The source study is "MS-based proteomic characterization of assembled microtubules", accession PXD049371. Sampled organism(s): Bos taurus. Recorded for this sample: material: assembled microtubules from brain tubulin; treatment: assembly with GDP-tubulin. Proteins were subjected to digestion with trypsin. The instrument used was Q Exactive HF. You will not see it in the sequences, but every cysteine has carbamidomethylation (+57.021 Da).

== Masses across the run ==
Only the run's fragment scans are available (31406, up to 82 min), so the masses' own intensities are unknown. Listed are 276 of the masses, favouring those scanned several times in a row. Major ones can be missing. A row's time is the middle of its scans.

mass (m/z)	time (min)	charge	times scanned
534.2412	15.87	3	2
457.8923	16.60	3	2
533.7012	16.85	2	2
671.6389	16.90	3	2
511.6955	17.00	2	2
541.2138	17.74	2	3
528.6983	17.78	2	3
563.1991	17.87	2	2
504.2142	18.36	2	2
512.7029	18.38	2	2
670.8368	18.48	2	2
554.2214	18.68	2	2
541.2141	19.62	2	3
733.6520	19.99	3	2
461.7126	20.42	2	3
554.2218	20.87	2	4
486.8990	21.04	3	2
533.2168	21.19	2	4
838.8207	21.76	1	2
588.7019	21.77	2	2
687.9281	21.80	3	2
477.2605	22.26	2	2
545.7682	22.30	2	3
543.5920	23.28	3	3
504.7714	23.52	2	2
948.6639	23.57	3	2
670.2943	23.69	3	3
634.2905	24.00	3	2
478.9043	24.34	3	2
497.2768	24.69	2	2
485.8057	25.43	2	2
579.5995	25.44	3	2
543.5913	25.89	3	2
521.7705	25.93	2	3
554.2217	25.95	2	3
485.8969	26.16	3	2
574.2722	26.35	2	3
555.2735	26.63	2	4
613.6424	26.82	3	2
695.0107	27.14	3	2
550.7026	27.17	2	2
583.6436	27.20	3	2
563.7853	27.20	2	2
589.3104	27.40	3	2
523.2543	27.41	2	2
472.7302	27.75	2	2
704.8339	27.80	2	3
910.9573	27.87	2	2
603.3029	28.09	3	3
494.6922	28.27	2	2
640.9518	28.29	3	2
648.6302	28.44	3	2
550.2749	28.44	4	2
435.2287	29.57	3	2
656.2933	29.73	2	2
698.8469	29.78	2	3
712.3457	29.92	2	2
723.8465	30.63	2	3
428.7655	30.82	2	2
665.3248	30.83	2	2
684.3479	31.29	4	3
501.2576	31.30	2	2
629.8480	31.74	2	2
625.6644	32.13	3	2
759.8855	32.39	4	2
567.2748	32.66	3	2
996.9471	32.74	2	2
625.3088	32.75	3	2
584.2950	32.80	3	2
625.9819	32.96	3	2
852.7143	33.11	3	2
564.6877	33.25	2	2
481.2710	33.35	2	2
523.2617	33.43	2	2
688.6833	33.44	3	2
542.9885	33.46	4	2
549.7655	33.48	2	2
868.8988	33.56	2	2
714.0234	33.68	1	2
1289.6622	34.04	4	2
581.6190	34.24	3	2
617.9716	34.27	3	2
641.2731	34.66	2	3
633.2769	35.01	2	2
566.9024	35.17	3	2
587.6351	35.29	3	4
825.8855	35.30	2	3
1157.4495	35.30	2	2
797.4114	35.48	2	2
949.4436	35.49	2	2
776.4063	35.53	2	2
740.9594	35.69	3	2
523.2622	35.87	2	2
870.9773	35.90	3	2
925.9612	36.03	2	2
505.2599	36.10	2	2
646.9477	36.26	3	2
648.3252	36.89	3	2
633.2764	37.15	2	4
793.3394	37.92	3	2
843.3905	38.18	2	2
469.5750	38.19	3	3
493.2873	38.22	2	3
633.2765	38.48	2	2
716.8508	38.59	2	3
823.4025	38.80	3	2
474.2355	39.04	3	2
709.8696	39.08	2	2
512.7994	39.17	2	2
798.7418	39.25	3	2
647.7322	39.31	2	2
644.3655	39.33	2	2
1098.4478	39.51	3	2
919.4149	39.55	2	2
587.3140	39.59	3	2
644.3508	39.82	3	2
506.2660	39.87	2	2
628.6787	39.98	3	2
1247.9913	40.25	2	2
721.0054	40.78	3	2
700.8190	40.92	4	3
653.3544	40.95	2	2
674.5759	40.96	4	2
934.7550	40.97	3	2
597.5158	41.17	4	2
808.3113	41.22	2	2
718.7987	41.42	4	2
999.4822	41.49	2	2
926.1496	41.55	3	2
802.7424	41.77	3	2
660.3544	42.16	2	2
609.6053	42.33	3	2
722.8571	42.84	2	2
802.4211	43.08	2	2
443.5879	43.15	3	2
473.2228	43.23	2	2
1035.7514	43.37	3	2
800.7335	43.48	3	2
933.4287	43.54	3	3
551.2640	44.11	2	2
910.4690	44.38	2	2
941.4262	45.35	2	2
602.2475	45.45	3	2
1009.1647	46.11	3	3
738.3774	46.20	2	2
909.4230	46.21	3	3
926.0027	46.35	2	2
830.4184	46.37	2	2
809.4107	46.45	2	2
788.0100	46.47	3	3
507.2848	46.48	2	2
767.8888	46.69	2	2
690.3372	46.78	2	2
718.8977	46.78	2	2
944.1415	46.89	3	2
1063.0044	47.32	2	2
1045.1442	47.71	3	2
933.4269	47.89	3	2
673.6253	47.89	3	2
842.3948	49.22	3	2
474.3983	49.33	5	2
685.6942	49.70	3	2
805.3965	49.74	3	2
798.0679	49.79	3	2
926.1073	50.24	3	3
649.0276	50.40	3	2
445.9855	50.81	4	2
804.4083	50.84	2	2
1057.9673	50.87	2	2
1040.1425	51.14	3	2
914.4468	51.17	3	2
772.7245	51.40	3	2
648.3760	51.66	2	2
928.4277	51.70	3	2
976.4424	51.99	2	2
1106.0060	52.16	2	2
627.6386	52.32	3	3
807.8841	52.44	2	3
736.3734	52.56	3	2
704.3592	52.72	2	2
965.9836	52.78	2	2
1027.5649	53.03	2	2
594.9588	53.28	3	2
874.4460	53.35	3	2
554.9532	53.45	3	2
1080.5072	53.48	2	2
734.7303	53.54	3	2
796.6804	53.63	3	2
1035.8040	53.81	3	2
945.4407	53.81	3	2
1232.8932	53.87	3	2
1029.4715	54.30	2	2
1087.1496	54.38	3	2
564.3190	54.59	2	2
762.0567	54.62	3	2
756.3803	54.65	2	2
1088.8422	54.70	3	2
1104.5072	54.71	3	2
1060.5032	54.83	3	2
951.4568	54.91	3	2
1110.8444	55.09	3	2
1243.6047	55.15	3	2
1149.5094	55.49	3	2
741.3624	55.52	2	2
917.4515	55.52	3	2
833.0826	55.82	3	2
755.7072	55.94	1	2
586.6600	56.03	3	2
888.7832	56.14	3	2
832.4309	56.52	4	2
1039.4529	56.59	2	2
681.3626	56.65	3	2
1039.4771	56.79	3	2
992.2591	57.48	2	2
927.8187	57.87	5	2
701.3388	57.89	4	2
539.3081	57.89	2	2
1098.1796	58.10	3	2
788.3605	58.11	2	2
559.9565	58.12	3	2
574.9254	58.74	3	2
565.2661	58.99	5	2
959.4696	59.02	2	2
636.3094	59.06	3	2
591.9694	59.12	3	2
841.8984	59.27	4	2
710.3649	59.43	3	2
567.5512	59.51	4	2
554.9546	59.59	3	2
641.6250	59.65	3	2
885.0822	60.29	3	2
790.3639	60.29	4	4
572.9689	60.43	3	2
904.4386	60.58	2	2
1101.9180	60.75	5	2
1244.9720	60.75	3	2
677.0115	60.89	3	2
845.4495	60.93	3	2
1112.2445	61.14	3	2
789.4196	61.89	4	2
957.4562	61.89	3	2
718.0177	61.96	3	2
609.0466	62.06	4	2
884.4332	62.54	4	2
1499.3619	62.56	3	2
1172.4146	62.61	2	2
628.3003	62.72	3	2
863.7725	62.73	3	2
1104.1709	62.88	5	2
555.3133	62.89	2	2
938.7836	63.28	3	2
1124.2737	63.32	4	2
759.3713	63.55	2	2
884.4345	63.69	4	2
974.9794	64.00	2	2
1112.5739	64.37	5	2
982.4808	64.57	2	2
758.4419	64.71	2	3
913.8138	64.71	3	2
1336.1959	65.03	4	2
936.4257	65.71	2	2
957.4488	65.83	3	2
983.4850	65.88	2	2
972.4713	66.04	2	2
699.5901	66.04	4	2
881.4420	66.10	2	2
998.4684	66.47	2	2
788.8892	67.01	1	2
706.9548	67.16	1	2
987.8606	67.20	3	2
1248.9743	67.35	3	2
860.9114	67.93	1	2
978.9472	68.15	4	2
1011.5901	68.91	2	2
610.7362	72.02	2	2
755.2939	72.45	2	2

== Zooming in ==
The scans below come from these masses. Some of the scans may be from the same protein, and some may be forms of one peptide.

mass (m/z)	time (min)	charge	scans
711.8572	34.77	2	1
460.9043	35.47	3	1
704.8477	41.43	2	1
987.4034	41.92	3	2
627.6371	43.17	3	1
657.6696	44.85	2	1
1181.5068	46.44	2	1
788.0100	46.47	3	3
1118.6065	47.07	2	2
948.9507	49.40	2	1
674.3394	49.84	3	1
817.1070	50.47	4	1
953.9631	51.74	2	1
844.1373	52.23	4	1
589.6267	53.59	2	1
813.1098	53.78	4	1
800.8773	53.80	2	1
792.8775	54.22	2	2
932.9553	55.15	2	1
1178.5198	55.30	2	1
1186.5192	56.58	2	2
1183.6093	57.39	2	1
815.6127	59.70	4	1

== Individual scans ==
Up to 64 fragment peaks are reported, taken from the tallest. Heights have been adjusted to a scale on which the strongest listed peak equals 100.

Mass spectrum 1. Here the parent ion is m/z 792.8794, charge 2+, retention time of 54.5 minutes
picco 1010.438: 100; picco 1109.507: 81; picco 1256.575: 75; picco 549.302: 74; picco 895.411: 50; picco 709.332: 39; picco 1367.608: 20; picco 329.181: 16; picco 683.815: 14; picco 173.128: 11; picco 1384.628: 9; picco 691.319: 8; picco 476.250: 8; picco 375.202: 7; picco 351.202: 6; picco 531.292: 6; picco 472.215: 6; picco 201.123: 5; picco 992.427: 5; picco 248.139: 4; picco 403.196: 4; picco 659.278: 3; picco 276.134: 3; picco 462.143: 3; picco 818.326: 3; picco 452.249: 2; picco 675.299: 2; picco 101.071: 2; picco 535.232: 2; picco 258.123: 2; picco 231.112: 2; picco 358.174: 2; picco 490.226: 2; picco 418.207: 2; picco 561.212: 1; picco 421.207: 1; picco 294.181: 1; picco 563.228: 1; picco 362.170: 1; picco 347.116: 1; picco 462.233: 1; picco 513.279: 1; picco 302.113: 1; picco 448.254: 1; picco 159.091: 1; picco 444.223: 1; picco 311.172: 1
Peptide matches: {"SIQFVDWCPTGFK": 0.99}
Protein: Tubulin alpha-1B chain (P81947) (or a close relative)
Explained peaks:
| m/z | ion |
|---|---|
| 101.071 | immonium Q |
| 159.091 | immonium W |
| 173.128 | a2 |
| 201.123 | b2 |
| 248.139 | internal QF-CO |
| 276.134 | internal QF |
| 294.181 | y2 |
| 302.113 | internal DW |
| 311.172 | b3-H2O |
| 329.181 | b3 |
| 347.116 | internal WC |
| 351.202 | y3 |
| 362.170 | internal FVD |
| 375.202 | internal QFV |
| 403.196 | internal PTGF |
| 448.254 | a4 |
| 452.249 | y4 |
| 462.143 | internal DWC |
| 476.250 | b4 |
| 490.226 | internal QFVD |
| 531.292 | y5-H2O |
| 549.302 | y5 |
| 561.212 | internal VDWC |
| 683.815 | y11-H2O^2+ |
| 691.319 | y6-H2O |
| 709.332 | y6 |
| 895.411 | y7 |
| 992.427 | y8-H2O |
| 1010.438 | y8 |
| 1109.507 | y9 |
| 1256.575 | y10 |
| 1367.608 | y11-NH3 |
| 1384.628 | y11 |

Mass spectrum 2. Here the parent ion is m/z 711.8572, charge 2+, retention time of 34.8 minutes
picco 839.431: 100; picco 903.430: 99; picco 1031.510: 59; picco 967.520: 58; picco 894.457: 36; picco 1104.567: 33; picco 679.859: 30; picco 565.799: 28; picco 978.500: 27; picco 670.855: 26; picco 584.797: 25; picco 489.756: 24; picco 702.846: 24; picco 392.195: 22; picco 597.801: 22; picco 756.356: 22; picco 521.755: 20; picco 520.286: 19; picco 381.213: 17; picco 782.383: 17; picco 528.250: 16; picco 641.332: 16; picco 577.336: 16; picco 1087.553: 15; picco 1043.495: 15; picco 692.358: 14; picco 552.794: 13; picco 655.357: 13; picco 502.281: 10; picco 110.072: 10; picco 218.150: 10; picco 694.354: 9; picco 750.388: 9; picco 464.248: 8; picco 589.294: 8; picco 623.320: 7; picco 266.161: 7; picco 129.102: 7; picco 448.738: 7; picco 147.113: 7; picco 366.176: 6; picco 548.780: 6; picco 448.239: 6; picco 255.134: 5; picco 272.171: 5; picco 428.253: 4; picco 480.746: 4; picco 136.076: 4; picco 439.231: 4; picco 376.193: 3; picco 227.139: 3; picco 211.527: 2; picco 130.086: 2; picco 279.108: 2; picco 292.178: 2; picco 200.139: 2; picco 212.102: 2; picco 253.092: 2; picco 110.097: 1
Peptide matches: {"(+26)-LDHKFDLM(ox)YAK": 0.80}
Protein: Tubulin alpha-1B chain (P81947) (or a close relative), if the peptide is right
Explained peaks:
| m/z | ion |
|---|---|
| 110.072 | immonium H |
| 129.102 | y1-H2O |
| 130.086 | y1-NH3 |
| 136.076 | immonium Y |
| 147.113 | y1 |
| 200.139 | y2-H2O |
| 218.150 | y2 |
| 227.139 | a2 |
| 253.092 | internal DH |
| 255.134 | b2 |
| 266.161 | internal HK |
| 381.213 | y3 |
| 392.195 | b3 |
| 439.231 | b7-H2O^2+ |
| 448.239 | b7^2+ |
| 464.248 | y4-CH4SO |
| 502.281 | b4-H2O |
| 520.286 | b4 |
| 521.755 | b8^2+ |
| 528.250 | y4 |
| 552.794 | y9-CH4SO^2+ |
| 577.336 | y5-CH4SO |
| 584.797 | y9^2+ |
| 641.332 | y5 |
| 679.859 | prec-CH4SO^2+ |
| 692.358 | y6-CH4SO |
| 702.846 | prec-H2O^2+ |
| 756.356 | y6 |
| 782.383 | b6 |
| 839.431 | y7-CH4SO |
| 903.430 | y7 |
| 967.520 | y8-CH4SO |
| 978.500 | b8-CH4SO |
| 1031.510 | y8 |

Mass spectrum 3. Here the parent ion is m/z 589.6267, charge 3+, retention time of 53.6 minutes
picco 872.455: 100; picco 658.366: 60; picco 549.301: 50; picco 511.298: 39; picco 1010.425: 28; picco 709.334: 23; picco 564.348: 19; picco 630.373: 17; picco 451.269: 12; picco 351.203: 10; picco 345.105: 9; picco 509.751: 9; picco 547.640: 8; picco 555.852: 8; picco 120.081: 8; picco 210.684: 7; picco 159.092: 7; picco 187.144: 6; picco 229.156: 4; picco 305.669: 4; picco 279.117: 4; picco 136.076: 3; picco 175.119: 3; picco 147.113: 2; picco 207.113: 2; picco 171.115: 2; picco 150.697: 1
Compared with scan 1, the neutral mass is about 182.11 Da heavier. The peaks in common include scan 1's y3, y5, y6 and y8. Moved by the same mass: that scan's b3 to 511.298 (b4 here), b4 to 658.366 (b5 here).
Peptide matches: {"(+26)-RSIQFVDWCPTGFK": 0.85}
Protein: Tubulin alpha-1B chain (P81947) (or a close relative)
Explained peaks:
| m/z | ion |
|---|---|
| 120.081 | immonium F |
| 147.113 | y1 |
| 159.092 | immonium W |
| 351.203 | y3 |
| 511.298 | b4 |
| 549.301 | y5 |
| 630.373 | a5 |
| 658.366 | b5 |
| 709.334 | y6 |
| 872.455 | b7 |
| 1010.425 | y8 |

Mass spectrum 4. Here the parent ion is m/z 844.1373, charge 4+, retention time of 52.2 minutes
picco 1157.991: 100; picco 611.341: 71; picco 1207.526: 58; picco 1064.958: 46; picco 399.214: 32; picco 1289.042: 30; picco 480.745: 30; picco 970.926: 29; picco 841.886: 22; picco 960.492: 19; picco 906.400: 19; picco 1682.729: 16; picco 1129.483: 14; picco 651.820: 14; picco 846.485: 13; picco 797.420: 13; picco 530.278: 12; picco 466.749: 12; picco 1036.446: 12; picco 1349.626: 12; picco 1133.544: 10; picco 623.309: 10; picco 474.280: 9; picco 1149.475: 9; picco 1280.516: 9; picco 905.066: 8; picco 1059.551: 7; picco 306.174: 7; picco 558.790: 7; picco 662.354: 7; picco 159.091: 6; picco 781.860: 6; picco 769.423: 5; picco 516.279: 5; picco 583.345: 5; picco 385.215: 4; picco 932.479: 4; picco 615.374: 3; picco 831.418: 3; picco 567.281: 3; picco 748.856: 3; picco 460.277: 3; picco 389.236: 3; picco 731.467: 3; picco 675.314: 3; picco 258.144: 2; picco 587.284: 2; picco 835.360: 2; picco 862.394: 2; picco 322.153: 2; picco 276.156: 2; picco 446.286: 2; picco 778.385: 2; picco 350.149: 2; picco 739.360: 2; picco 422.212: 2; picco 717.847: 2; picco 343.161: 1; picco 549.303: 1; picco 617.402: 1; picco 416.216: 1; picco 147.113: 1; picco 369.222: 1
Peptide matches: {"RAFVHWYVGEGMEEGEFSEAREDMAALEK": 0.99}
Protein: Tubulin alpha-1B chain (P81947) (or a close relative)
Explained peaks:
| m/z | ion |
|---|---|
| 147.113 | y1 |
| 159.091 | immonium W |
| 258.144 | y2-H2O |
| 276.156 | y2 |
| 306.174 | b5^2+ |
| 322.153 | internal WY-CO |
| 343.161 | internal VGEG |
| 350.149 | internal WY |
| 389.236 | y3 |
| 399.214 | b6^2+ |
| 446.286 | a4 |
| 460.277 | y4 |
| 474.280 | b4 |
| 480.745 | b7^2+ |
| 530.278 | b8^2+ |
| 558.790 | b9^2+ |
| 567.281 | y10^2+ |
| 583.345 | a5 |
| 611.341 | b5 |
| 623.309 | b10^2+ |
| 651.820 | b11^2+ |
| 662.354 | y6 |
| 675.314 | y12^2+ |
| 748.856 | y13^2+ |
| 769.423 | a6 |
| 781.860 | b13^2+ |
| 797.420 | b6 |
| 841.886 | y15^2+ |
| 906.400 | y16^2+ |
| 960.492 | b7 |
| 970.926 | y17^2+ |
| 1036.446 | y18^2+ |
| 1059.551 | b8 |
| 1064.958 | y19^2+ |
| 1129.483 | y20^2+ |
| 1133.544 | y10 |
| 1149.475 | y21-NH3^2+ |
| 1157.991 | y21^2+ |
| 1207.526 | y22^2+ |
| 1289.042 | y23^2+ |
| 1349.626 | y12 |

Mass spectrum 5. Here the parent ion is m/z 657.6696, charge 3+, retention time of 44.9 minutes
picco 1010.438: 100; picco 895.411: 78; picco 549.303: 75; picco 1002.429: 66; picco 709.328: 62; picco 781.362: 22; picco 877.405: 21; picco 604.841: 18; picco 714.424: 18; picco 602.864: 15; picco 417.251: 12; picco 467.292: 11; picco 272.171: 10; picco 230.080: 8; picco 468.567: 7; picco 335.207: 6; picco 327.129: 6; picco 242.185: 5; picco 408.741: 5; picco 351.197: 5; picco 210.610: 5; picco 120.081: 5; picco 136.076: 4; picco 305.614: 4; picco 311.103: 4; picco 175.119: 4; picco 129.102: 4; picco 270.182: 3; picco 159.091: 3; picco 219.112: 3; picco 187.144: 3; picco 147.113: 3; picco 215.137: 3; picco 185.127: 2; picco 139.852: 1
Peptide matches: {"TKRSIQFVDWCPTGFK selected as M+1": 0.90}
Protein: Tubulin alpha-1B chain (P81947) (or a close relative)
Explained peaks:
| m/z | ion |
|---|---|
| 120.081 | immonium F |
| 129.102 | y1-H2O |
| 147.113 | y1 |
| 159.091 | immonium W |
| 351.197 | y3 |
| 549.303 | y5 |
| 709.328 | y6 |
| 714.424 | b6 |
| 877.405 | y7-H2O |
| 895.411 | y7 |
| 1010.438 | y8 |

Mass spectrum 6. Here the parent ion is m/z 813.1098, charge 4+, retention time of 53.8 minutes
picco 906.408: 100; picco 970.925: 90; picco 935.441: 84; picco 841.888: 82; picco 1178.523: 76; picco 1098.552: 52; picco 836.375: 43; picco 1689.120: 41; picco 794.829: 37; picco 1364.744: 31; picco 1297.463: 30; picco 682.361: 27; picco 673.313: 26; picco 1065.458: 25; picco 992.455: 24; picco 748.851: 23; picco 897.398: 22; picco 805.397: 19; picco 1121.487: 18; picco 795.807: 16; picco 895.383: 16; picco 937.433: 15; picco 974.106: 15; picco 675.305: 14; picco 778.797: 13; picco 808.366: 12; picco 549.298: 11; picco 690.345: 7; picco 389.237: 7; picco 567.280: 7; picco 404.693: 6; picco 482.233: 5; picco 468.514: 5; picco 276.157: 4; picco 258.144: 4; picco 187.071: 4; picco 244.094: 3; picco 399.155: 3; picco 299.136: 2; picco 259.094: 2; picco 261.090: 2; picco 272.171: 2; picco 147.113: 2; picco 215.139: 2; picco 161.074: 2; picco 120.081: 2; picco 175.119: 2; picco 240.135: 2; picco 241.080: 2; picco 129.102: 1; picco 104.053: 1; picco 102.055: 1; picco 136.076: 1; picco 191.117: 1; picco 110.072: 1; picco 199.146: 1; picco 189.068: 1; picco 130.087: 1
Relative to scan 4, this peptide measures about 124.11 Da lighter. Recurring here: that scan's y1, y2, y3, y10^2+, y13^2+, y15^2+ and y17^2+. Moved by the same mass: that scan's b6 to 673.313 (b5 here), b7 to 836.375 (b6 here), b8 to 935.441 (b7 here).
Peptide matches: {"AFVHW(diox)YVGEGMEEGEFSEAREDMAALEK": 0.85}
Protein: Tubulin alpha-1B chain (P81947) (or a close relative)
Explained peaks:
| m/z | ion |
|---|---|
| 102.055 | immonium E |
| 104.053 | immonium M |
| 110.072 | immonium H |
| 120.081 | immonium F |
| 129.102 | y1-H2O |
| 130.087 | y1-NH3 |
| 136.076 | immonium Y |
| 147.113 | y1 |
| 161.074 | internal GM-CO |
| 187.071 | internal GE |
| 189.068 | internal GM |
| 191.117 | a2 |
| 241.080 | internal EE-H2O |
| 244.094 | internal GEG |
| 258.144 | y2-H2O |
| 259.094 | internal EE |
| 261.090 | internal ME |
| 276.157 | y2 |
| 389.237 | y3 |
| 567.280 | y10^2+ |
| 673.313 | b5 |
| 748.851 | y13^2+ |
| 836.375 | b6 |
| 841.888 | y15^2+ |
| 897.398 | y16-H2O^2+ |
| 906.408 | y8 |
| 935.441 | b7 |
| 970.925 | y17^2+ |
| 992.455 | b8 |
| 1121.487 | b9 |
| 1178.523 | b10 |

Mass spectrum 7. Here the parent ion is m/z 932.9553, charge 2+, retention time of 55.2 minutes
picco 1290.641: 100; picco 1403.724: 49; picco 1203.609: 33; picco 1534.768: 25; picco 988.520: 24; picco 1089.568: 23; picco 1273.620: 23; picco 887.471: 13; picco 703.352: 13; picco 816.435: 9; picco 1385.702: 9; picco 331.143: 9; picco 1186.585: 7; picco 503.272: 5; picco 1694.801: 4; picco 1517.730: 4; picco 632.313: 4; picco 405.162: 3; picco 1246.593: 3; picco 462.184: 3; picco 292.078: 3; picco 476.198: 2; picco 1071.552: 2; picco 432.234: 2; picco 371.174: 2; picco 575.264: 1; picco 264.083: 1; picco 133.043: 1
Peptide matches: {"AVCMLSNTTAIAEAWAR": 0.99}
Protein: Tubulin alpha-1B chain (P81947) (or a close relative)
Explained peaks:
| m/z | ion |
|---|---|
| 133.043 | immonium C(cam) |
| 264.083 | internal CM-CO |
| 292.078 | internal CM |
| 331.143 | b3 |
| 405.162 | internal CML |
| 432.234 | y3 |
| 462.184 | b4 |
| 503.272 | y4 |
| 575.264 | b5 |
| 632.313 | y5 |
| 703.352 | y6 |
| 816.435 | y7 |
| 887.471 | y8 |
| 988.520 | y9 |
| 1071.552 | y10-H2O |
| 1089.568 | y10 |
| 1186.585 | y11-NH3 |
| 1203.609 | y11 |
| 1273.620 | y12-NH3 |
| 1290.641 | y12 |
| 1403.724 | y13 |
| 1517.730 | y14-NH3 |
| 1534.768 | y14 |
| 1694.801 | y15 |

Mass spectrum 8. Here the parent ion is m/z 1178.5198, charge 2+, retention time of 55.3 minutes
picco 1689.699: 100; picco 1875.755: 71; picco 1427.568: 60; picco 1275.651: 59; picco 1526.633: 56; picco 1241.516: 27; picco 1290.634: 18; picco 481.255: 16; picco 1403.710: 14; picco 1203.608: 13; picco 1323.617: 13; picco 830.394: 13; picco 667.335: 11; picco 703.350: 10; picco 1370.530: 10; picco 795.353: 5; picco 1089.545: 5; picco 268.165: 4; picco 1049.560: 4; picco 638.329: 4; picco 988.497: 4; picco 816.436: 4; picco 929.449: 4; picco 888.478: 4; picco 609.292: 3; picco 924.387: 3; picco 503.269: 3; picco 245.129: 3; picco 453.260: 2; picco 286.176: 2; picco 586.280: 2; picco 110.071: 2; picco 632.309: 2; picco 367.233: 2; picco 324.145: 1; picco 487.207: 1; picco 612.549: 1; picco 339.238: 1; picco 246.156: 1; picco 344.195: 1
Peptide matches: {"(+26)-AFVHWYVGEGMEEGEFSEAR": 0.80}
Protein: Tubulin alpha-1B chain (P81947) (or a close relative), if the peptide is right
Explained peaks:
| m/z | ion |
|---|---|
| 110.071 | immonium H |
| 245.129 | b2 |
| 246.156 | y2 |
| 324.145 | internal HW |
| 344.195 | b3 |
| 453.260 | a4 |
| 481.255 | b4 |
| 487.207 | internal HWY |
| 609.292 | y5 |
| 667.335 | b5 |
| 795.353 | y7 |
| 830.394 | b6 |
| 929.449 | b7 |
| 1241.516 | y11 |
| 1370.530 | y12 |
| 1427.568 | y13 |
| 1526.633 | y14 |
| 1689.699 | y15 |
| 1875.755 | y16 |

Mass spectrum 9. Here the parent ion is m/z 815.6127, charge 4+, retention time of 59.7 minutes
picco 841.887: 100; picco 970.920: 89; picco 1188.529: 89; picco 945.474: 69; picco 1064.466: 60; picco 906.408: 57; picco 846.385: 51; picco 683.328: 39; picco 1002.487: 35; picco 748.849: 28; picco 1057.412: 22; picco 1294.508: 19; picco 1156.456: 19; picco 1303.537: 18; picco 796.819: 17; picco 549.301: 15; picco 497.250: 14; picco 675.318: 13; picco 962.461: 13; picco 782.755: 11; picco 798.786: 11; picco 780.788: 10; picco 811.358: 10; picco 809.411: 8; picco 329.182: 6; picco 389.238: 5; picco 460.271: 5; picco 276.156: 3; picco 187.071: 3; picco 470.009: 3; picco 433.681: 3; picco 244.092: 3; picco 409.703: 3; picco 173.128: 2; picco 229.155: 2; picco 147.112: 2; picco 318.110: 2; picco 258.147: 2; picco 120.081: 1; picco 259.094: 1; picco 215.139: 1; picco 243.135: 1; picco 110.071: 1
Relative to scan 6, the neutral mass is about 10.01 Da heavier. Recurring here: that scan's y1, y2, y3, y8, y13^2+, y15^2+ and y17^2+. Moved by the same mass: that scan's b5 to 683.328, b6 to 846.385, b7 to 945.474, b8 to 1002.487, b10 to 1188.529.
Peptide matches: {"(ac)-AFVHWYVGEGMEEGEFSEAREDMAALEK": 0.90}
Protein: Tubulin alpha-1B chain (P81947) (or a close relative)
Explained peaks:
| m/z | ion |
|---|---|
| 110.071 | immonium H |
| 120.081 | immonium F |
| 147.112 | y1 |
| 187.071 | internal GE |
| 215.139 | internal LE-CO |
| 243.135 | internal LE |
| 244.092 | internal GEG |
| 258.147 | y2-H2O |
| 276.156 | y2 |
| 318.110 | internal EGM |
| 389.238 | y3 |
| 460.271 | y4 |
| 497.250 | b4 |
| 675.318 | y12^2+ |
| 683.328 | b5 |
| 748.849 | y13^2+ |
| 811.358 | prec-NH3^4+ |
| 841.887 | y15^2+ |
| 846.385 | b6 |
| 906.408 | y8 |
| 945.474 | b7 |
| 970.920 | y17^2+ |
| 1002.487 | b8 |
| 1188.529 | b10 |

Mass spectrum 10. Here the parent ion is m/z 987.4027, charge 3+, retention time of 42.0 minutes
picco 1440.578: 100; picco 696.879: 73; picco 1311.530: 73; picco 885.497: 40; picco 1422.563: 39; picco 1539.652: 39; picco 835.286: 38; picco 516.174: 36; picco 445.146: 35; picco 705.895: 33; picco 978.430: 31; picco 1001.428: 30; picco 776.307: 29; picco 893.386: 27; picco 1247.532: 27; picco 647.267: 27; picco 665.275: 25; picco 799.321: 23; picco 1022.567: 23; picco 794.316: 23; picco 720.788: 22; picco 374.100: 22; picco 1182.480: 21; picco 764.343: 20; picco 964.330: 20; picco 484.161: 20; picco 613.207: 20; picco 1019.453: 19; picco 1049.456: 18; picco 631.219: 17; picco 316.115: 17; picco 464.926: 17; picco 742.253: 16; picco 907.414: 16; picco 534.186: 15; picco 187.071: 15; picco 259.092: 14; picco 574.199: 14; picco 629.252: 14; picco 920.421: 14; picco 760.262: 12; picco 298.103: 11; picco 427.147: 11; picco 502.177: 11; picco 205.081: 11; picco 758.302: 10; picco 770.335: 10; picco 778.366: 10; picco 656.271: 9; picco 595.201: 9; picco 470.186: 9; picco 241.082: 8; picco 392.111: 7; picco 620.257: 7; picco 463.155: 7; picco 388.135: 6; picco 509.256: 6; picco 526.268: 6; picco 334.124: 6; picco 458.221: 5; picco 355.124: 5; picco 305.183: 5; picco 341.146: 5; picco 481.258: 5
Peptide matches: {"EDM(ox)AALEKDYEEVGVDSVEGEGEEEGE": 0.99}
Protein: Tubulin alpha-1B chain (P81947)
Explained peaks:
| m/z | ion |
|---|---|
| 187.071 | y2-H2O |
| 205.081 | y2 |
| 241.082 | internal EE-H2O |
| 259.092 | internal EE |
| 316.115 | y3-H2O |
| 334.124 | y3 |
| 374.100 | b3-H2O |
| 388.135 | internal EEE |
| 392.111 | b3 |
| 445.146 | b4-H2O |
| 463.155 | b4 |
| 470.186 | b5-CH4SO |
| 516.174 | b5-H2O |
| 534.186 | b5 |
| 574.199 | y5-H2O |
| 629.252 | b6-H2O |
| 631.219 | y6-H2O |
| 647.267 | b6 |
| 656.271 | b11^2+ |
| 720.788 | b12^2+ |
| 758.302 | b7-H2O |
| 760.262 | y7-H2O |
| 770.335 | b13^2+ |
| 776.307 | b7 |
| 835.286 | y8 |
| 964.330 | y9 |
| 1001.428 | b9-H2O |
| 1019.453 | b9 |
| 1182.480 | b10 |
| 1247.532 | b11-CH4SO |
| 1311.530 | b11 |
| 1422.563 | b12-H2O |
| 1440.578 | b12 |
| 1539.652 | b13 |

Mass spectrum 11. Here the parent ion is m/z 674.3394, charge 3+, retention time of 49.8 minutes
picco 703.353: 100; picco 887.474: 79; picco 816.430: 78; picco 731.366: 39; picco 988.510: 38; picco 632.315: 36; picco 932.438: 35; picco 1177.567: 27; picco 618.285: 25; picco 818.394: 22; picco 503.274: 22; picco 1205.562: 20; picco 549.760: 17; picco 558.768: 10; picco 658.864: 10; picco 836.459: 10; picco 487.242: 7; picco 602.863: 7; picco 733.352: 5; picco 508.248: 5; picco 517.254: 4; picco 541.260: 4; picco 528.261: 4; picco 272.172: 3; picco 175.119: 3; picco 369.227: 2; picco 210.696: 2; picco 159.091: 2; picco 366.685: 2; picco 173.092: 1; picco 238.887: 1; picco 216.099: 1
Relative to scan 7, the neutral mass is about 156.10 Da heavier. Recurring here: scan 7's y4, y5, y6, y7, y8 and y9. Shifted by that mass: that scan's b3 to 487.242 (b4 here), b4 to 618.285 (b5 here), b5 to 731.366 (b6 here).
Peptide matches: {"RAVCMLSNTTAIAEAWAR": 0.99}
Protein: Tubulin alpha-1B chain (P81947) (or a close relative)
Explained peaks:
| m/z | ion |
|---|---|
| 159.091 | immonium W |
| 173.092 | internal TA |
| 175.119 | y1 |
| 216.099 | internal NT |
| 487.242 | b4 |
| 503.274 | y4 |
| 508.248 | b9-H2O^2+ |
| 517.254 | b9^2+ |
| 558.768 | b10-H2O^2+ |
| 618.285 | b5 |
| 632.315 | y5 |
| 703.353 | y6 |
| 731.366 | b6 |
| 816.430 | y7 |
| 818.394 | b7 |
| 887.474 | y8 |
| 932.438 | b8 |
| 988.510 | y9 |
| 1205.562 | b11 |

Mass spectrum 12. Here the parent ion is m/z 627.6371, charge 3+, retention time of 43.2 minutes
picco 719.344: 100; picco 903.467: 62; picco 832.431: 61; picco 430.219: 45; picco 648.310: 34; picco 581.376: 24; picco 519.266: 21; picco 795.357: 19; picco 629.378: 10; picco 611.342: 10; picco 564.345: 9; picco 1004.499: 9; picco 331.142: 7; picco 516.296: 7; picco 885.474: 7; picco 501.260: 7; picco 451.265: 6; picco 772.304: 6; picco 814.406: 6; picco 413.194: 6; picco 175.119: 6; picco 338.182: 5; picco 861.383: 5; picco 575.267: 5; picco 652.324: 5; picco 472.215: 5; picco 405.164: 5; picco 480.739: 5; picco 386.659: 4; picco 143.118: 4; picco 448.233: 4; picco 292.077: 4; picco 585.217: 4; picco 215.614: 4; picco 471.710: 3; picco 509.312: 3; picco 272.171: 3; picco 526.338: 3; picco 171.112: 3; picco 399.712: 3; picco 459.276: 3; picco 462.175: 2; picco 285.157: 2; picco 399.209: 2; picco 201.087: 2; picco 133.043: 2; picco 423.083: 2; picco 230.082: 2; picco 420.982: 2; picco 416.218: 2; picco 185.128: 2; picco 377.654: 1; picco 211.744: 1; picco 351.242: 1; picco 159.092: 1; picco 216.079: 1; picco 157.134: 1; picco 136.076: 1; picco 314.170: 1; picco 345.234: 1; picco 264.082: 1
Against scan 7, this peptide measures about 15.99 Da heavier. Shared peaks include that scan's b3 and b5. Moved by the same mass: scan 7's y3 to 448.233, y4 to 519.266, y5 to 648.310, y6 to 719.344, y7 to 832.431.
Peptide matches: {"AVCMLSNTTAIAEAW(ox)AR": 0.75}
Protein: Tubulin alpha-1B chain (P81947) (or a close relative), if the peptide is right
Explained peaks:
| m/z | ion |
|---|---|
| 133.043 | immonium C(cam) |
| 143.118 | a2 |
| 157.134 | internal AI-CO |
| 159.092 | immonium W |
| 171.112 | b2 |
| 175.119 | y1 |
| 185.128 | internal AI |
| 201.087 | internal AE |
| 264.082 | internal CM-CO |
| 292.077 | internal CM |
| 314.170 | internal IAE |
| 331.142 | b3 |
| 405.164 | internal CML |
| 430.219 | y3-H2O |
| 448.233 | y3 |
| 519.266 | y4 |
| 575.267 | b5 |
| 648.310 | y5 |
| 719.344 | y6 |
| 832.431 | y7 |
| 903.467 | y8 |

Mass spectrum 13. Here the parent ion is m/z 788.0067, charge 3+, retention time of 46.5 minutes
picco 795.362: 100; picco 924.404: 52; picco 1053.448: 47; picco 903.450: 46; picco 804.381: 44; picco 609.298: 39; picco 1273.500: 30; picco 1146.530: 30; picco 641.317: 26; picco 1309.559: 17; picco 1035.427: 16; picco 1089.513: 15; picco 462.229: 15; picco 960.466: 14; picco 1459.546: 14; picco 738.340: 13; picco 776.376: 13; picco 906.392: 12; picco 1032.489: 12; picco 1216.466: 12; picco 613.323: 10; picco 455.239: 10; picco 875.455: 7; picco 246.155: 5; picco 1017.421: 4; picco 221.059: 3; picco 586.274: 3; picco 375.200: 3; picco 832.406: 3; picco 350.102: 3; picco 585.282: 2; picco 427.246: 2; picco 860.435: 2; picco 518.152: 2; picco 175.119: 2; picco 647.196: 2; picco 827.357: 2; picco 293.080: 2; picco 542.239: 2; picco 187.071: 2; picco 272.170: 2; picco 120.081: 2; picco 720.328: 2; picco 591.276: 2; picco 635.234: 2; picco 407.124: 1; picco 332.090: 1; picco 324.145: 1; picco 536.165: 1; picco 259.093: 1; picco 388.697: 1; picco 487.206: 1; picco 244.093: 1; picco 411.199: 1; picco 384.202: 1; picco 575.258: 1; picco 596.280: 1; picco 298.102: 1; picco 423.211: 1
Peptide matches: {"AFVHWYVGEGM(diox)EEGEFSEAR": 0.90}
Protein: Tubulin alpha-1B chain (P81947) (or a close relative)
Explained peaks:
| m/z | ion |
|---|---|
| 120.081 | immonium F |
| 175.119 | y1 |
| 187.071 | internal GE |
| 221.059 | internal GM(diox) |
| 244.093 | internal GEG |
| 246.155 | y2 |
| 259.093 | internal EE |
| 293.080 | internal M(diox)E |
| 324.145 | internal HW |
| 332.090 | internal EGM(diox)-H2O |
| 350.102 | internal EGM(diox) |
| 375.200 | y3 |
| 384.202 | internal FVH |
| 407.124 | internal GEGM(diox) |
| 423.211 | internal VHW |
| 427.246 | a4 |
| 455.239 | b4 |
| 462.229 | y4 |
| 487.206 | internal HWY |
| 586.274 | internal VHWY |
| 609.298 | y5 |
| 613.323 | a5 |
| 641.317 | b5 |
| 720.328 | y6-H2O |
| 738.340 | y6 |
| 795.362 | y7 |
| 804.381 | b6 |
| 875.455 | a7 |
| 903.450 | b7 |
| 906.392 | y8-H2O |
| 924.404 | y8 |
| 960.466 | b8 |
| 1035.427 | y9-H2O |
| 1053.448 | y9 |
| 1089.513 | b9 |
| 1146.530 | b10 |
| 1216.466 | y10 |
| 1273.500 | y11 |
| 1309.559 | b11 |

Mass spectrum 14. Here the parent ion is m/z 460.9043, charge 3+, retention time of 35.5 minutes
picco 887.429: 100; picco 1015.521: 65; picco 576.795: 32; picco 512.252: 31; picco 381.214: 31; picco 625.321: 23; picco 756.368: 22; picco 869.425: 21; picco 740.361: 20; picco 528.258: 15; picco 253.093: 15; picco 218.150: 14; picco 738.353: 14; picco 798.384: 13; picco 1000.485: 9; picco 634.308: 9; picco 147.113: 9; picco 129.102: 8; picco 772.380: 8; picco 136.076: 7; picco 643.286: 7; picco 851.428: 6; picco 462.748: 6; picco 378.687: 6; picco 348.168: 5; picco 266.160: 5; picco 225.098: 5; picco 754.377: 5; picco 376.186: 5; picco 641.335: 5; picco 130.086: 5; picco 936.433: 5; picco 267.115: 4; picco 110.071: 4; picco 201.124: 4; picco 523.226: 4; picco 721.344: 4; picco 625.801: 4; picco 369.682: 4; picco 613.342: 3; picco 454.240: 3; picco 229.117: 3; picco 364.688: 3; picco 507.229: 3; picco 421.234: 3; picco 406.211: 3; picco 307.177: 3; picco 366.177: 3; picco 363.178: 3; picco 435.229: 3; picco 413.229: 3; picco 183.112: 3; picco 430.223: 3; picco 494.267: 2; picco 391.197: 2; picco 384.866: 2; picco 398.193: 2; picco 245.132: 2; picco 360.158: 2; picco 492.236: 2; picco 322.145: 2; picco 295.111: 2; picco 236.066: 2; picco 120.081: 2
Peptide matches: {"LDHKFDLMYAK": 0.99}
Protein: Tubulin alpha-1B chain (P81947) (or a close relative)
Explained peaks:
| m/z | ion |
|---|---|
| 110.071 | immonium H |
| 120.081 | immonium F |
| 129.102 | y1-H2O |
| 130.086 | y1-NH3 |
| 136.076 | immonium Y |
| 147.113 | y1 |
| 201.124 | a2 |
| 218.150 | y2 |
| 225.098 | internal DH-CO |
| 229.117 | b2 |
| 245.132 | internal LM |
| 253.093 | internal DH |
| 266.160 | internal HK |
| 267.115 | internal MY-CO |
| 295.111 | internal MY |
| 348.168 | b3-H2O |
| 360.158 | internal DLM |
| 366.177 | b3 |
| 369.682 | b6-H2O^2+ |
| 376.186 | internal FDL |
| 378.687 | b6^2+ |
| 381.214 | y3 |
| 384.866 | y9^3+ |
| 391.197 | internal KFD |
| 413.229 | internal HKF |
| 435.229 | b7^2+ |
| 492.236 | b8-NH3^2+ |
| 494.267 | b4 |
| 507.229 | internal FDLM |
| 512.252 | y4 |
| 528.258 | internal DHKF |
| 576.795 | y9^2+ |
| 613.342 | a5 |
| 625.801 | y10-NH3^2+ |
| 634.308 | y10^2+ |
| 641.335 | b5 |
| 738.353 | b6-H2O |
| 740.361 | y6 |
| 756.368 | b6 |
| 851.428 | b7-H2O |
| 869.425 | y7-H2O |
| 887.429 | y7 |
| 1000.485 | b8 |
| 1015.521 | y8 |

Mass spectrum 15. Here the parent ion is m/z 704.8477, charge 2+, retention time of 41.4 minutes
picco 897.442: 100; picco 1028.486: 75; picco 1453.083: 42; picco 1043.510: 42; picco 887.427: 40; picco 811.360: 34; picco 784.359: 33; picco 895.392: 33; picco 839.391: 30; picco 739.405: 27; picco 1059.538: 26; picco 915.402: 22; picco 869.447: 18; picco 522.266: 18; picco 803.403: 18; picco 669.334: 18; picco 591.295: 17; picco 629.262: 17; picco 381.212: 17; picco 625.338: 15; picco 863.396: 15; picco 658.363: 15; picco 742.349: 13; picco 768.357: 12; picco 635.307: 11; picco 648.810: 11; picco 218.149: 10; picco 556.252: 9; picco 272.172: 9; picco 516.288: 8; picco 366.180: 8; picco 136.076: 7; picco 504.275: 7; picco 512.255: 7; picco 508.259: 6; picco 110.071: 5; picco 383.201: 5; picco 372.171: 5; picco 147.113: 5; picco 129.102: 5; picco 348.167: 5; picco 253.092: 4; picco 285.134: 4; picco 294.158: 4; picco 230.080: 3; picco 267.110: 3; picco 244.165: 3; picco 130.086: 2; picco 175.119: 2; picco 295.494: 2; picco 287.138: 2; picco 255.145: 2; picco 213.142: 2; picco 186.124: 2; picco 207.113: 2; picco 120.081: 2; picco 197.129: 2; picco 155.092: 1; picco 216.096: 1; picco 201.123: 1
Compared with scan 14, the neutral mass is about 27.99 Da heavier. The peaks in common include that scan's b3, y1, y2, y3, y4 and y7. Moved by the same mass: that scan's b4 to 522.266, b5 to 669.334, b6 to 784.359, b8 to 1028.486, y8 to 1043.510.
Peptide matches: {"LDHK(fo)FDLMYAK": 0.90}
Protein: Tubulin alpha-1B chain (P81947) (or a close relative)
Explained peaks:
| m/z | ion |
|---|---|
| 110.071 | immonium H |
| 120.081 | immonium F |
| 129.102 | y1-H2O |
| 130.086 | y1-NH3 |
| 136.076 | immonium Y |
| 147.113 | y1 |
| 201.123 | a2 |
| 218.149 | y2 |
| 253.092 | internal DH |
| 348.167 | b3-H2O |
| 366.180 | b3 |
| 381.212 | y3 |
| 512.255 | y4 |
| 522.266 | b4 |
| 556.252 | internal DHK(fo)F |
| 625.338 | y5 |
| 669.334 | b5 |
| 784.359 | b6 |
| 869.447 | a7 |
| 887.427 | y7 |
| 897.442 | b7 |
| 1028.486 | b8 |
| 1043.510 | y8 |

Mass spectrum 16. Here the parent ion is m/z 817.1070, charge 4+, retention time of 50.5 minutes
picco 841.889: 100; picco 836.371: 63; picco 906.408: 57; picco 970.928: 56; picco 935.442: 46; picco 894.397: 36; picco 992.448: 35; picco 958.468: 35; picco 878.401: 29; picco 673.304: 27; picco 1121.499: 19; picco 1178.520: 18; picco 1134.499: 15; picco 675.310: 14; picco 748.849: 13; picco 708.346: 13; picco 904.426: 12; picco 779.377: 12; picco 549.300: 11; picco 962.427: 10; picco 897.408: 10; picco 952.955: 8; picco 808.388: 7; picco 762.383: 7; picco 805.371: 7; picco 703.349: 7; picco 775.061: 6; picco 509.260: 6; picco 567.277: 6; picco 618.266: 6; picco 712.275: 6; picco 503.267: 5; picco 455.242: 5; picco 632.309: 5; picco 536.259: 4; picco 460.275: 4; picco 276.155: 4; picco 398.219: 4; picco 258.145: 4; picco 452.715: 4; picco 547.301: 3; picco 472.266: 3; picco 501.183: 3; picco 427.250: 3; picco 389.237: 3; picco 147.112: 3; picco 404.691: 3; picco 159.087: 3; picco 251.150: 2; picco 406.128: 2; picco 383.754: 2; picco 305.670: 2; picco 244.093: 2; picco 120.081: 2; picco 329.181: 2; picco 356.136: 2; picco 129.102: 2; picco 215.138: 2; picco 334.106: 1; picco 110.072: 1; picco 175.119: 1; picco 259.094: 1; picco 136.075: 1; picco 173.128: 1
Relative to scan 6, this peptide measures about 15.99 Da heavier. Recurring here: that scan's y1, y2, y3, y8, y10^2+, y13^2+, y15^2+ and y17^2+.
Peptide matches: {"AFVHW(diox)YVGEGM(ox)EEGEFSEAREDMAALEK": 0.90}
Protein: Tubulin alpha-1B chain (P81947) (or a close relative)
Explained peaks:
| m/z | ion |
|---|---|
| 110.072 | immonium H |
| 120.081 | immonium F |
| 129.102 | y1-H2O |
| 136.075 | immonium Y |
| 147.112 | y1 |
| 244.093 | internal GEG |
| 258.145 | y2-H2O |
| 276.155 | y2 |
| 334.106 | internal EGM(ox) |
| 356.136 | internal HW(diox) |
| 389.237 | y3 |
| 406.128 | internal M(ox)EE |
| 455.242 | b4 |
| 460.275 | y4 |
| 567.277 | y10^2+ |
| 618.266 | internal VHW(diox)Y |
| 673.304 | b5 |
| 675.310 | y12^2+ |
| 748.849 | y13^2+ |
| 836.371 | b6 |
| 841.889 | y15^2+ |
| 897.408 | y16-H2O^2+ |
| 906.408 | y8 |
| 935.442 | b7 |
| 962.427 | y17-NH3^2+ |
| 970.928 | y17^2+ |
| 992.448 | b8 |
| 1121.499 | b9 |
| 1178.520 | b10 |

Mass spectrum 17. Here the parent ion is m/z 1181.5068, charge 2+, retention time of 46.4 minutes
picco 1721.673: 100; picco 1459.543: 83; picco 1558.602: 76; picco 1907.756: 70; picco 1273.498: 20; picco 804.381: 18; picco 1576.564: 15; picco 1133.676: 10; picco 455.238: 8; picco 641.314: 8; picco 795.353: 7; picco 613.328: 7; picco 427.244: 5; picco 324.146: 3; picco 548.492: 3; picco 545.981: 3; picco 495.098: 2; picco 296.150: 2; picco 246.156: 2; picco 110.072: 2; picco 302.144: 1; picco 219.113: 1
Peptide matches: {"AFVHWYVGEGM(diox)EEGEFSEAR": 0.40}
Protein: Tubulin alpha-1B chain (P81947) (or a close relative), if the peptide is right
Explained peaks:
| m/z | ion |
|---|---|
| 110.072 | immonium H |
| 219.113 | b2 |
| 246.156 | y2 |
| 296.150 | internal HW-CO |
| 324.146 | internal HW |
| 427.244 | a4 |
| 455.238 | b4 |
| 641.314 | b5 |
| 795.353 | y7 |
| 804.381 | b6 |
| 1273.498 | y11 |
| 1459.543 | y13 |
| 1558.602 | y14 |
| 1721.673 | y15 |
| 1907.756 | y16 |

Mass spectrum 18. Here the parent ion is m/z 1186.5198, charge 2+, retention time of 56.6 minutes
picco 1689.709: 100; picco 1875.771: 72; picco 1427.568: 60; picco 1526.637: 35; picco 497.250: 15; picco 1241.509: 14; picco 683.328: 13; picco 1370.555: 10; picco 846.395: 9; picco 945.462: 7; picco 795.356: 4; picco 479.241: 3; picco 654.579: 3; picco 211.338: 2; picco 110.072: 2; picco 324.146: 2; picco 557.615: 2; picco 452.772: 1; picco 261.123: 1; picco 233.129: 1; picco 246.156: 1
Peptide matches: {"(ac)-AFVHWYVGEGMEEGEFSEAR": 0.40}
Protein: Tubulin alpha-1B chain (P81947) (or a close relative), if the peptide is right
Explained peaks:
| m/z | ion |
|---|---|
| 110.072 | immonium H |
| 233.129 | a2 |
| 246.156 | y2 |
| 261.123 | b2 |
| 324.146 | internal HW |
| 479.241 | b4-H2O |
| 497.250 | b4 |
| 683.328 | b5 |
| 795.356 | y7 |
| 846.395 | b6 |
| 945.462 | b7 |
| 1241.509 | y11 |
| 1370.555 | y12 |
| 1427.568 | y13 |
| 1526.637 | y14 |
| 1689.709 | y15 |
| 1875.771 | y16 |

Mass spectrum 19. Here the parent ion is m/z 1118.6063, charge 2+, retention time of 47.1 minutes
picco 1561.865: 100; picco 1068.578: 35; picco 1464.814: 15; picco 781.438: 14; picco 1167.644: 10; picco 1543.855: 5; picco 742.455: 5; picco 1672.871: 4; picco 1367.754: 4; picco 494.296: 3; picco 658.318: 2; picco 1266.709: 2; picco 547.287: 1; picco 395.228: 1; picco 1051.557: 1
Peptide matches: {"VGINYQPPTVVPGGDLAK(fo)VQR": 0.35}
Protein: Tubulin alpha-1B chain (P81947) (or a close relative), if the peptide is right
Explained peaks:
| m/z | ion |
|---|---|
| 395.228 | internal PPTV |
| 494.296 | internal PPTVV |
| 547.287 | b5 |
| 658.318 | b6-NH3 |
| 742.455 | y6 |
| 781.438 | y15^2+ |
| 1051.557 | b10-H2O |
| 1068.578 | y10 |
| 1167.644 | y11 |
| 1266.709 | y12 |
| 1367.754 | y13 |
| 1464.814 | y14 |
| 1543.855 | y15-H2O |
| 1561.865 | y15 |

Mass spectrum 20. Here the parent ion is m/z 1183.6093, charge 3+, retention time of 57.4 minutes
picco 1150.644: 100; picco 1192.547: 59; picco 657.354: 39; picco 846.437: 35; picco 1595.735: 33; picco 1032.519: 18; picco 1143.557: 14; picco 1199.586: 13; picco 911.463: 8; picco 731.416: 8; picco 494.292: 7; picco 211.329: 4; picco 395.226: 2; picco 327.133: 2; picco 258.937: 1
Peptide matches: {"RSIQFVDWCPTGFKVGIN(deam)YQPPTVVPGGDLAK selected as M+1": 0.40, "RSIQFVDWCPTGFKVGINYQ(deam)PPTVVPGGDLAK selected as M+1": 0.15, "RSIQFVDWCPTGFKVGINYQPPTVVPGGDLAK selected as M+2": 0.05}
Either deamidation, or the instrument picked a heavier isotope.
Protein: Tubulin alpha-1B chain (P81947) (or a close relative), if the peptide is right
Explained peaks, taking the likeliest candidate:
| m/z | ion |
|---|---|
| 395.226 | internal PPTV |
| 494.292 | internal PPTVV |
| 657.354 | y7 |
| 731.416 | b6 |
| 846.437 | b7 |
| 911.463 | b15^2+ |
| 1032.519 | b8 |
| 1150.644 | y12 |
| 1192.547 | b9 |
| 1199.586 | b20^2+ |

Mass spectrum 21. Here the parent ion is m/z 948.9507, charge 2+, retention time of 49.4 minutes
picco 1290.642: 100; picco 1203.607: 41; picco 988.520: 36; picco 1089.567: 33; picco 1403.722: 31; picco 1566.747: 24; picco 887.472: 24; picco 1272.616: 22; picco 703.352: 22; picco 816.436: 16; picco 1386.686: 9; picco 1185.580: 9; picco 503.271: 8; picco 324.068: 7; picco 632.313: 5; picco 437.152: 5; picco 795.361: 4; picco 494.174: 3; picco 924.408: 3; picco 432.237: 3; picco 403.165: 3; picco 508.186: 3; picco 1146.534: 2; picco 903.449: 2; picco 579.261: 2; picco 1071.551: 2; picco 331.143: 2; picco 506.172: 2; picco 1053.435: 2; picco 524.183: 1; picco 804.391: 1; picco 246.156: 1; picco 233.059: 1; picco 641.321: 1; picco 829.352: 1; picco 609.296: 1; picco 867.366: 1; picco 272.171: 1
Relative to scan 7, the neutral mass is about 31.99 Da heavier. Shared peaks include that scan's y6, y7, y8, y9, y10, y11, y12 and y13. Shifted by that mass: scan 7's b4 to 494.174, y14 to 1566.747.
Peptide matches: {"AVCM(diox)LSNTTAIAEAWAR": 0.90}
Protein: Tubulin alpha-1B chain (P81947) (or a close relative)
Explained peaks:
| m/z | ion |
|---|---|
| 246.156 | y2 |
| 324.068 | internal CM(diox) |
| 331.143 | b3 |
| 432.237 | y3 |
| 437.152 | internal CM(diox)L |
| 494.174 | b4 |
| 503.271 | y4 |
| 524.183 | internal CM(diox)LS |
| 632.313 | y5 |
| 703.352 | y6 |
| 816.436 | y7 |
| 887.472 | y8 |
| 988.520 | y9 |
| 1071.551 | y10-H2O |
| 1089.567 | y10 |
| 1203.607 | y11 |
| 1290.642 | y12 |
| 1403.722 | y13 |
| 1566.747 | y14 |

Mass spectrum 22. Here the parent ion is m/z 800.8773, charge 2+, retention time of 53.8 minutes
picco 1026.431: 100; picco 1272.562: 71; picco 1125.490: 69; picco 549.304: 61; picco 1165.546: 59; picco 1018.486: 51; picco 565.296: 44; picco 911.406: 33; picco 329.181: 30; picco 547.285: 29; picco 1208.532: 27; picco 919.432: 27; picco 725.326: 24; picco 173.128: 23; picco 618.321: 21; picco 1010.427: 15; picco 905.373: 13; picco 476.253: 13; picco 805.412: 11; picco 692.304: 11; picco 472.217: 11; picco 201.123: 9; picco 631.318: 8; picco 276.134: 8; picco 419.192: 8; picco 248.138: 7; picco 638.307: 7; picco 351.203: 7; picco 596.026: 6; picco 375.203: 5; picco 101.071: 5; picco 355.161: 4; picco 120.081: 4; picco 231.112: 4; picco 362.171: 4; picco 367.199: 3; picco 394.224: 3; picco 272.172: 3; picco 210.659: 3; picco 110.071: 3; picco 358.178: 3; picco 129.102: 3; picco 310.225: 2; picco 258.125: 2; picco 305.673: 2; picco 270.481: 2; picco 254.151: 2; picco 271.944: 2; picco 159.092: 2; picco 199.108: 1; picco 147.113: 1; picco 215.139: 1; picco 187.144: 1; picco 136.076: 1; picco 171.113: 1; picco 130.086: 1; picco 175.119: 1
Compared with scan 1, the neutral mass is about 16.00 Da heavier. Shared peaks include scan 1's b2, b3, b4 and y3. Shifted by that mass: scan 1's y5 to 565.296, y6 to 725.326, y7 to 911.406, y8 to 1026.431, y9 to 1125.490.
Peptide matches: {"SIQFVDWCP(ox)TGFK": 0.70}
Protein: Tubulin alpha-1B chain (P81947) (or a close relative), if the peptide is right
Explained peaks:
| m/z | ion |
|---|---|
| 101.071 | immonium Q |
| 120.081 | immonium F |
| 129.102 | y1-H2O |
| 130.086 | y1-NH3 |
| 147.113 | y1 |
| 159.092 | immonium W |
| 173.128 | a2 |
| 201.123 | b2 |
| 248.138 | internal QF-CO |
| 276.134 | internal QF |
| 329.181 | b3 |
| 351.203 | y3 |
| 362.171 | internal FVD |
| 375.203 | internal QFV |
| 419.192 | internal P(ox)TGF |
| 476.253 | b4 |
| 547.285 | y5-H2O |
| 565.296 | y5 |
| 692.304 | y11-NH3^2+ |
| 725.326 | y6 |
| 911.406 | y7 |
| 1026.431 | y8 |
| 1125.490 | y9 |
| 1272.562 | y10 |

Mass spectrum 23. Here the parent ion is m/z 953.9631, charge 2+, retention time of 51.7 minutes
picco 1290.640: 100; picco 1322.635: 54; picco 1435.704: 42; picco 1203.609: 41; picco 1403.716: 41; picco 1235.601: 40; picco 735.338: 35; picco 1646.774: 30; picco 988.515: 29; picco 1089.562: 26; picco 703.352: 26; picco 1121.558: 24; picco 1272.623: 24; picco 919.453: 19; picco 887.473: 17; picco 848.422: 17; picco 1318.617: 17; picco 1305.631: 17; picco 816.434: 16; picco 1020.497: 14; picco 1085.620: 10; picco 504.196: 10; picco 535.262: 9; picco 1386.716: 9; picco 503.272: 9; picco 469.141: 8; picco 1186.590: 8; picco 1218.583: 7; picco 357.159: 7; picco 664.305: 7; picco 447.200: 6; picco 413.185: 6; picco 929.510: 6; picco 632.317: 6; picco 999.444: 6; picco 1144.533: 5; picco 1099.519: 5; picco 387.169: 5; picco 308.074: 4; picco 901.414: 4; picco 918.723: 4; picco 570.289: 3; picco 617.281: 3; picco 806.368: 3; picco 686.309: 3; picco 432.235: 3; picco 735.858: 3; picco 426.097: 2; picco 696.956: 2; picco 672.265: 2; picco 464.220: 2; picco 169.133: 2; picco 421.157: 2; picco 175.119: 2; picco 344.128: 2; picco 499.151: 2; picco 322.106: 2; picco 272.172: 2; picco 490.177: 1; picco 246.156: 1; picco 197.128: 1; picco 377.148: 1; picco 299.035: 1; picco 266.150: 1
Compared with scan 7, the neutral mass is about 42.02 Da heavier. The peaks in common include scan 7's y6, y7, y8, y9, y10, y11, y12 and y13. Moved by the same mass: that scan's b4 to 504.196, b5 to 617.281.
Peptide matches: {"(+26)-AVCM(ox)LSNTTAIAEAWAR": 0.80}
Protein: Tubulin alpha-1B chain (P81947) (or a close relative), if the peptide is right
Explained peaks:
| m/z | ion |
|---|---|
| 169.133 | a2 |
| 175.119 | y1 |
| 197.128 | b2 |
| 246.156 | y2 |
| 308.074 | internal CM(ox) |
| 357.159 | b3 |
| 387.169 | internal EAW |
| 421.157 | internal CM(ox)L |
| 432.235 | y3 |
| 503.272 | y4 |
| 504.196 | b4 |
| 617.281 | b5 |
| 632.317 | y5 |
| 703.352 | y6 |
| 816.434 | y7 |
| 887.473 | y8 |
| 988.515 | y9 |
| 1089.562 | y10 |
| 1186.590 | y11-NH3 |
| 1203.609 | y11 |
| 1272.623 | y12-H2O |
| 1290.640 | y12 |
| 1403.716 | y13 |

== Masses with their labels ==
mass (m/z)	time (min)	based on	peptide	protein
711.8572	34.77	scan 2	(+26)-LDHKFDLM(ox)YAK (uncertain)	Tubulin alpha-1B chain (P81947) (or a close relative), if the peptide is right
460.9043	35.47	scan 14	LDHKFDLMYAK	Tubulin alpha-1B chain (P81947) (or a close relative)
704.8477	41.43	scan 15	LDHK(fo)FDLMYAK	Tubulin alpha-1B chain (P81947) (or a close relative)
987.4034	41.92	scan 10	EDM(ox)AALEKDYEEVGVDSVEGEGEEEGE	Tubulin alpha-1B chain (P81947)
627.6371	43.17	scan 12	AVCMLSNTTAIAEAW(ox)AR (uncertain)	Tubulin alpha-1B chain (P81947) (or a close relative), if the peptide is right
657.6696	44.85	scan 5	TKRSIQFVDWCPTGFK selected as M+1	Tubulin alpha-1B chain (P81947) (or a close relative)
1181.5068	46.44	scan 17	AFVHWYVGEGM(diox)EEGEFSEAR (only a guess)	Tubulin alpha-1B chain (P81947) (or a close relative), if the peptide is right
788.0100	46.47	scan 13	AFVHWYVGEGM(diox)EEGEFSEAR	Tubulin alpha-1B chain (P81947) (or a close relative)
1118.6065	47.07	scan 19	VGINYQPPTVVPGGDLAK(fo)VQR (only a guess)	Tubulin alpha-1B chain (P81947) (or a close relative), if the peptide is right
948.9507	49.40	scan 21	AVCM(diox)LSNTTAIAEAWAR	Tubulin alpha-1B chain (P81947) (or a close relative)
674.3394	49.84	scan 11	RAVCMLSNTTAIAEAWAR	Tubulin alpha-1B chain (P81947) (or a close relative)
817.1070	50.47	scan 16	AFVHW(diox)YVGEGM(ox)EEGEFSEAREDMAALEK	Tubulin alpha-1B chain (P81947) (or a close relative)
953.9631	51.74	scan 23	(+26)-AVCM(ox)LSNTTAIAEAWAR (uncertain)	Tubulin alpha-1B chain (P81947) (or a close relative), if the peptide is right
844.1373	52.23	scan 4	RAFVHWYVGEGMEEGEFSEAREDMAALEK	Tubulin alpha-1B chain (P81947) (or a close relative)
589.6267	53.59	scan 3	(+26)-RSIQFVDWCPTGFK	Tubulin alpha-1B chain (P81947) (or a close relative)
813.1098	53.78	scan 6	AFVHW(diox)YVGEGMEEGEFSEAREDMAALEK	Tubulin alpha-1B chain (P81947) (or a close relative)
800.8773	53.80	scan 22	SIQFVDWCP(ox)TGFK (uncertain)	Tubulin alpha-1B chain (P81947) (or a close relative), if the peptide is right
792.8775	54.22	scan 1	SIQFVDWCPTGFK	Tubulin alpha-1B chain (P81947) (or a close relative)
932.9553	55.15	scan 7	AVCMLSNTTAIAEAWAR	Tubulin alpha-1B chain (P81947) (or a close relative)
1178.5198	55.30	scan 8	(+26)-AFVHWYVGEGMEEGEFSEAR (uncertain)	Tubulin alpha-1B chain (P81947) (or a close relative), if the peptide is right
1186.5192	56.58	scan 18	(ac)-AFVHWYVGEGMEEGEFSEAR (only a guess)	Tubulin alpha-1B chain (P81947) (or a close relative), if the peptide is right
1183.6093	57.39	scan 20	RSIQFVDWCPTGFKVGIN(deam)YQPPTVVPGGDLAK selected as M+1 (only a guess)	Tubulin alpha-1B chain (P81947) (or a close relative), if the peptide is right
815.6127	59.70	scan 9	(ac)-AFVHWYVGEGMEEGEFSEAREDMAALEK	Tubulin alpha-1B chain (P81947) (or a close relative)

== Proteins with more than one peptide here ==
- Scans 1, 3, 4, 5, 6, 7, 9, 10, 11, 13, 14, 15, 16 and 21: 10 peptides of Tubulin alpha-1B chain (P81947). These scans cover residues 337-352 and 373-449 of its 451 residues. 9 of the peptides could also come from a close relative. Scans 2, 8, 12, 17, 18, 19, 20, 22 and 23 may belong here too.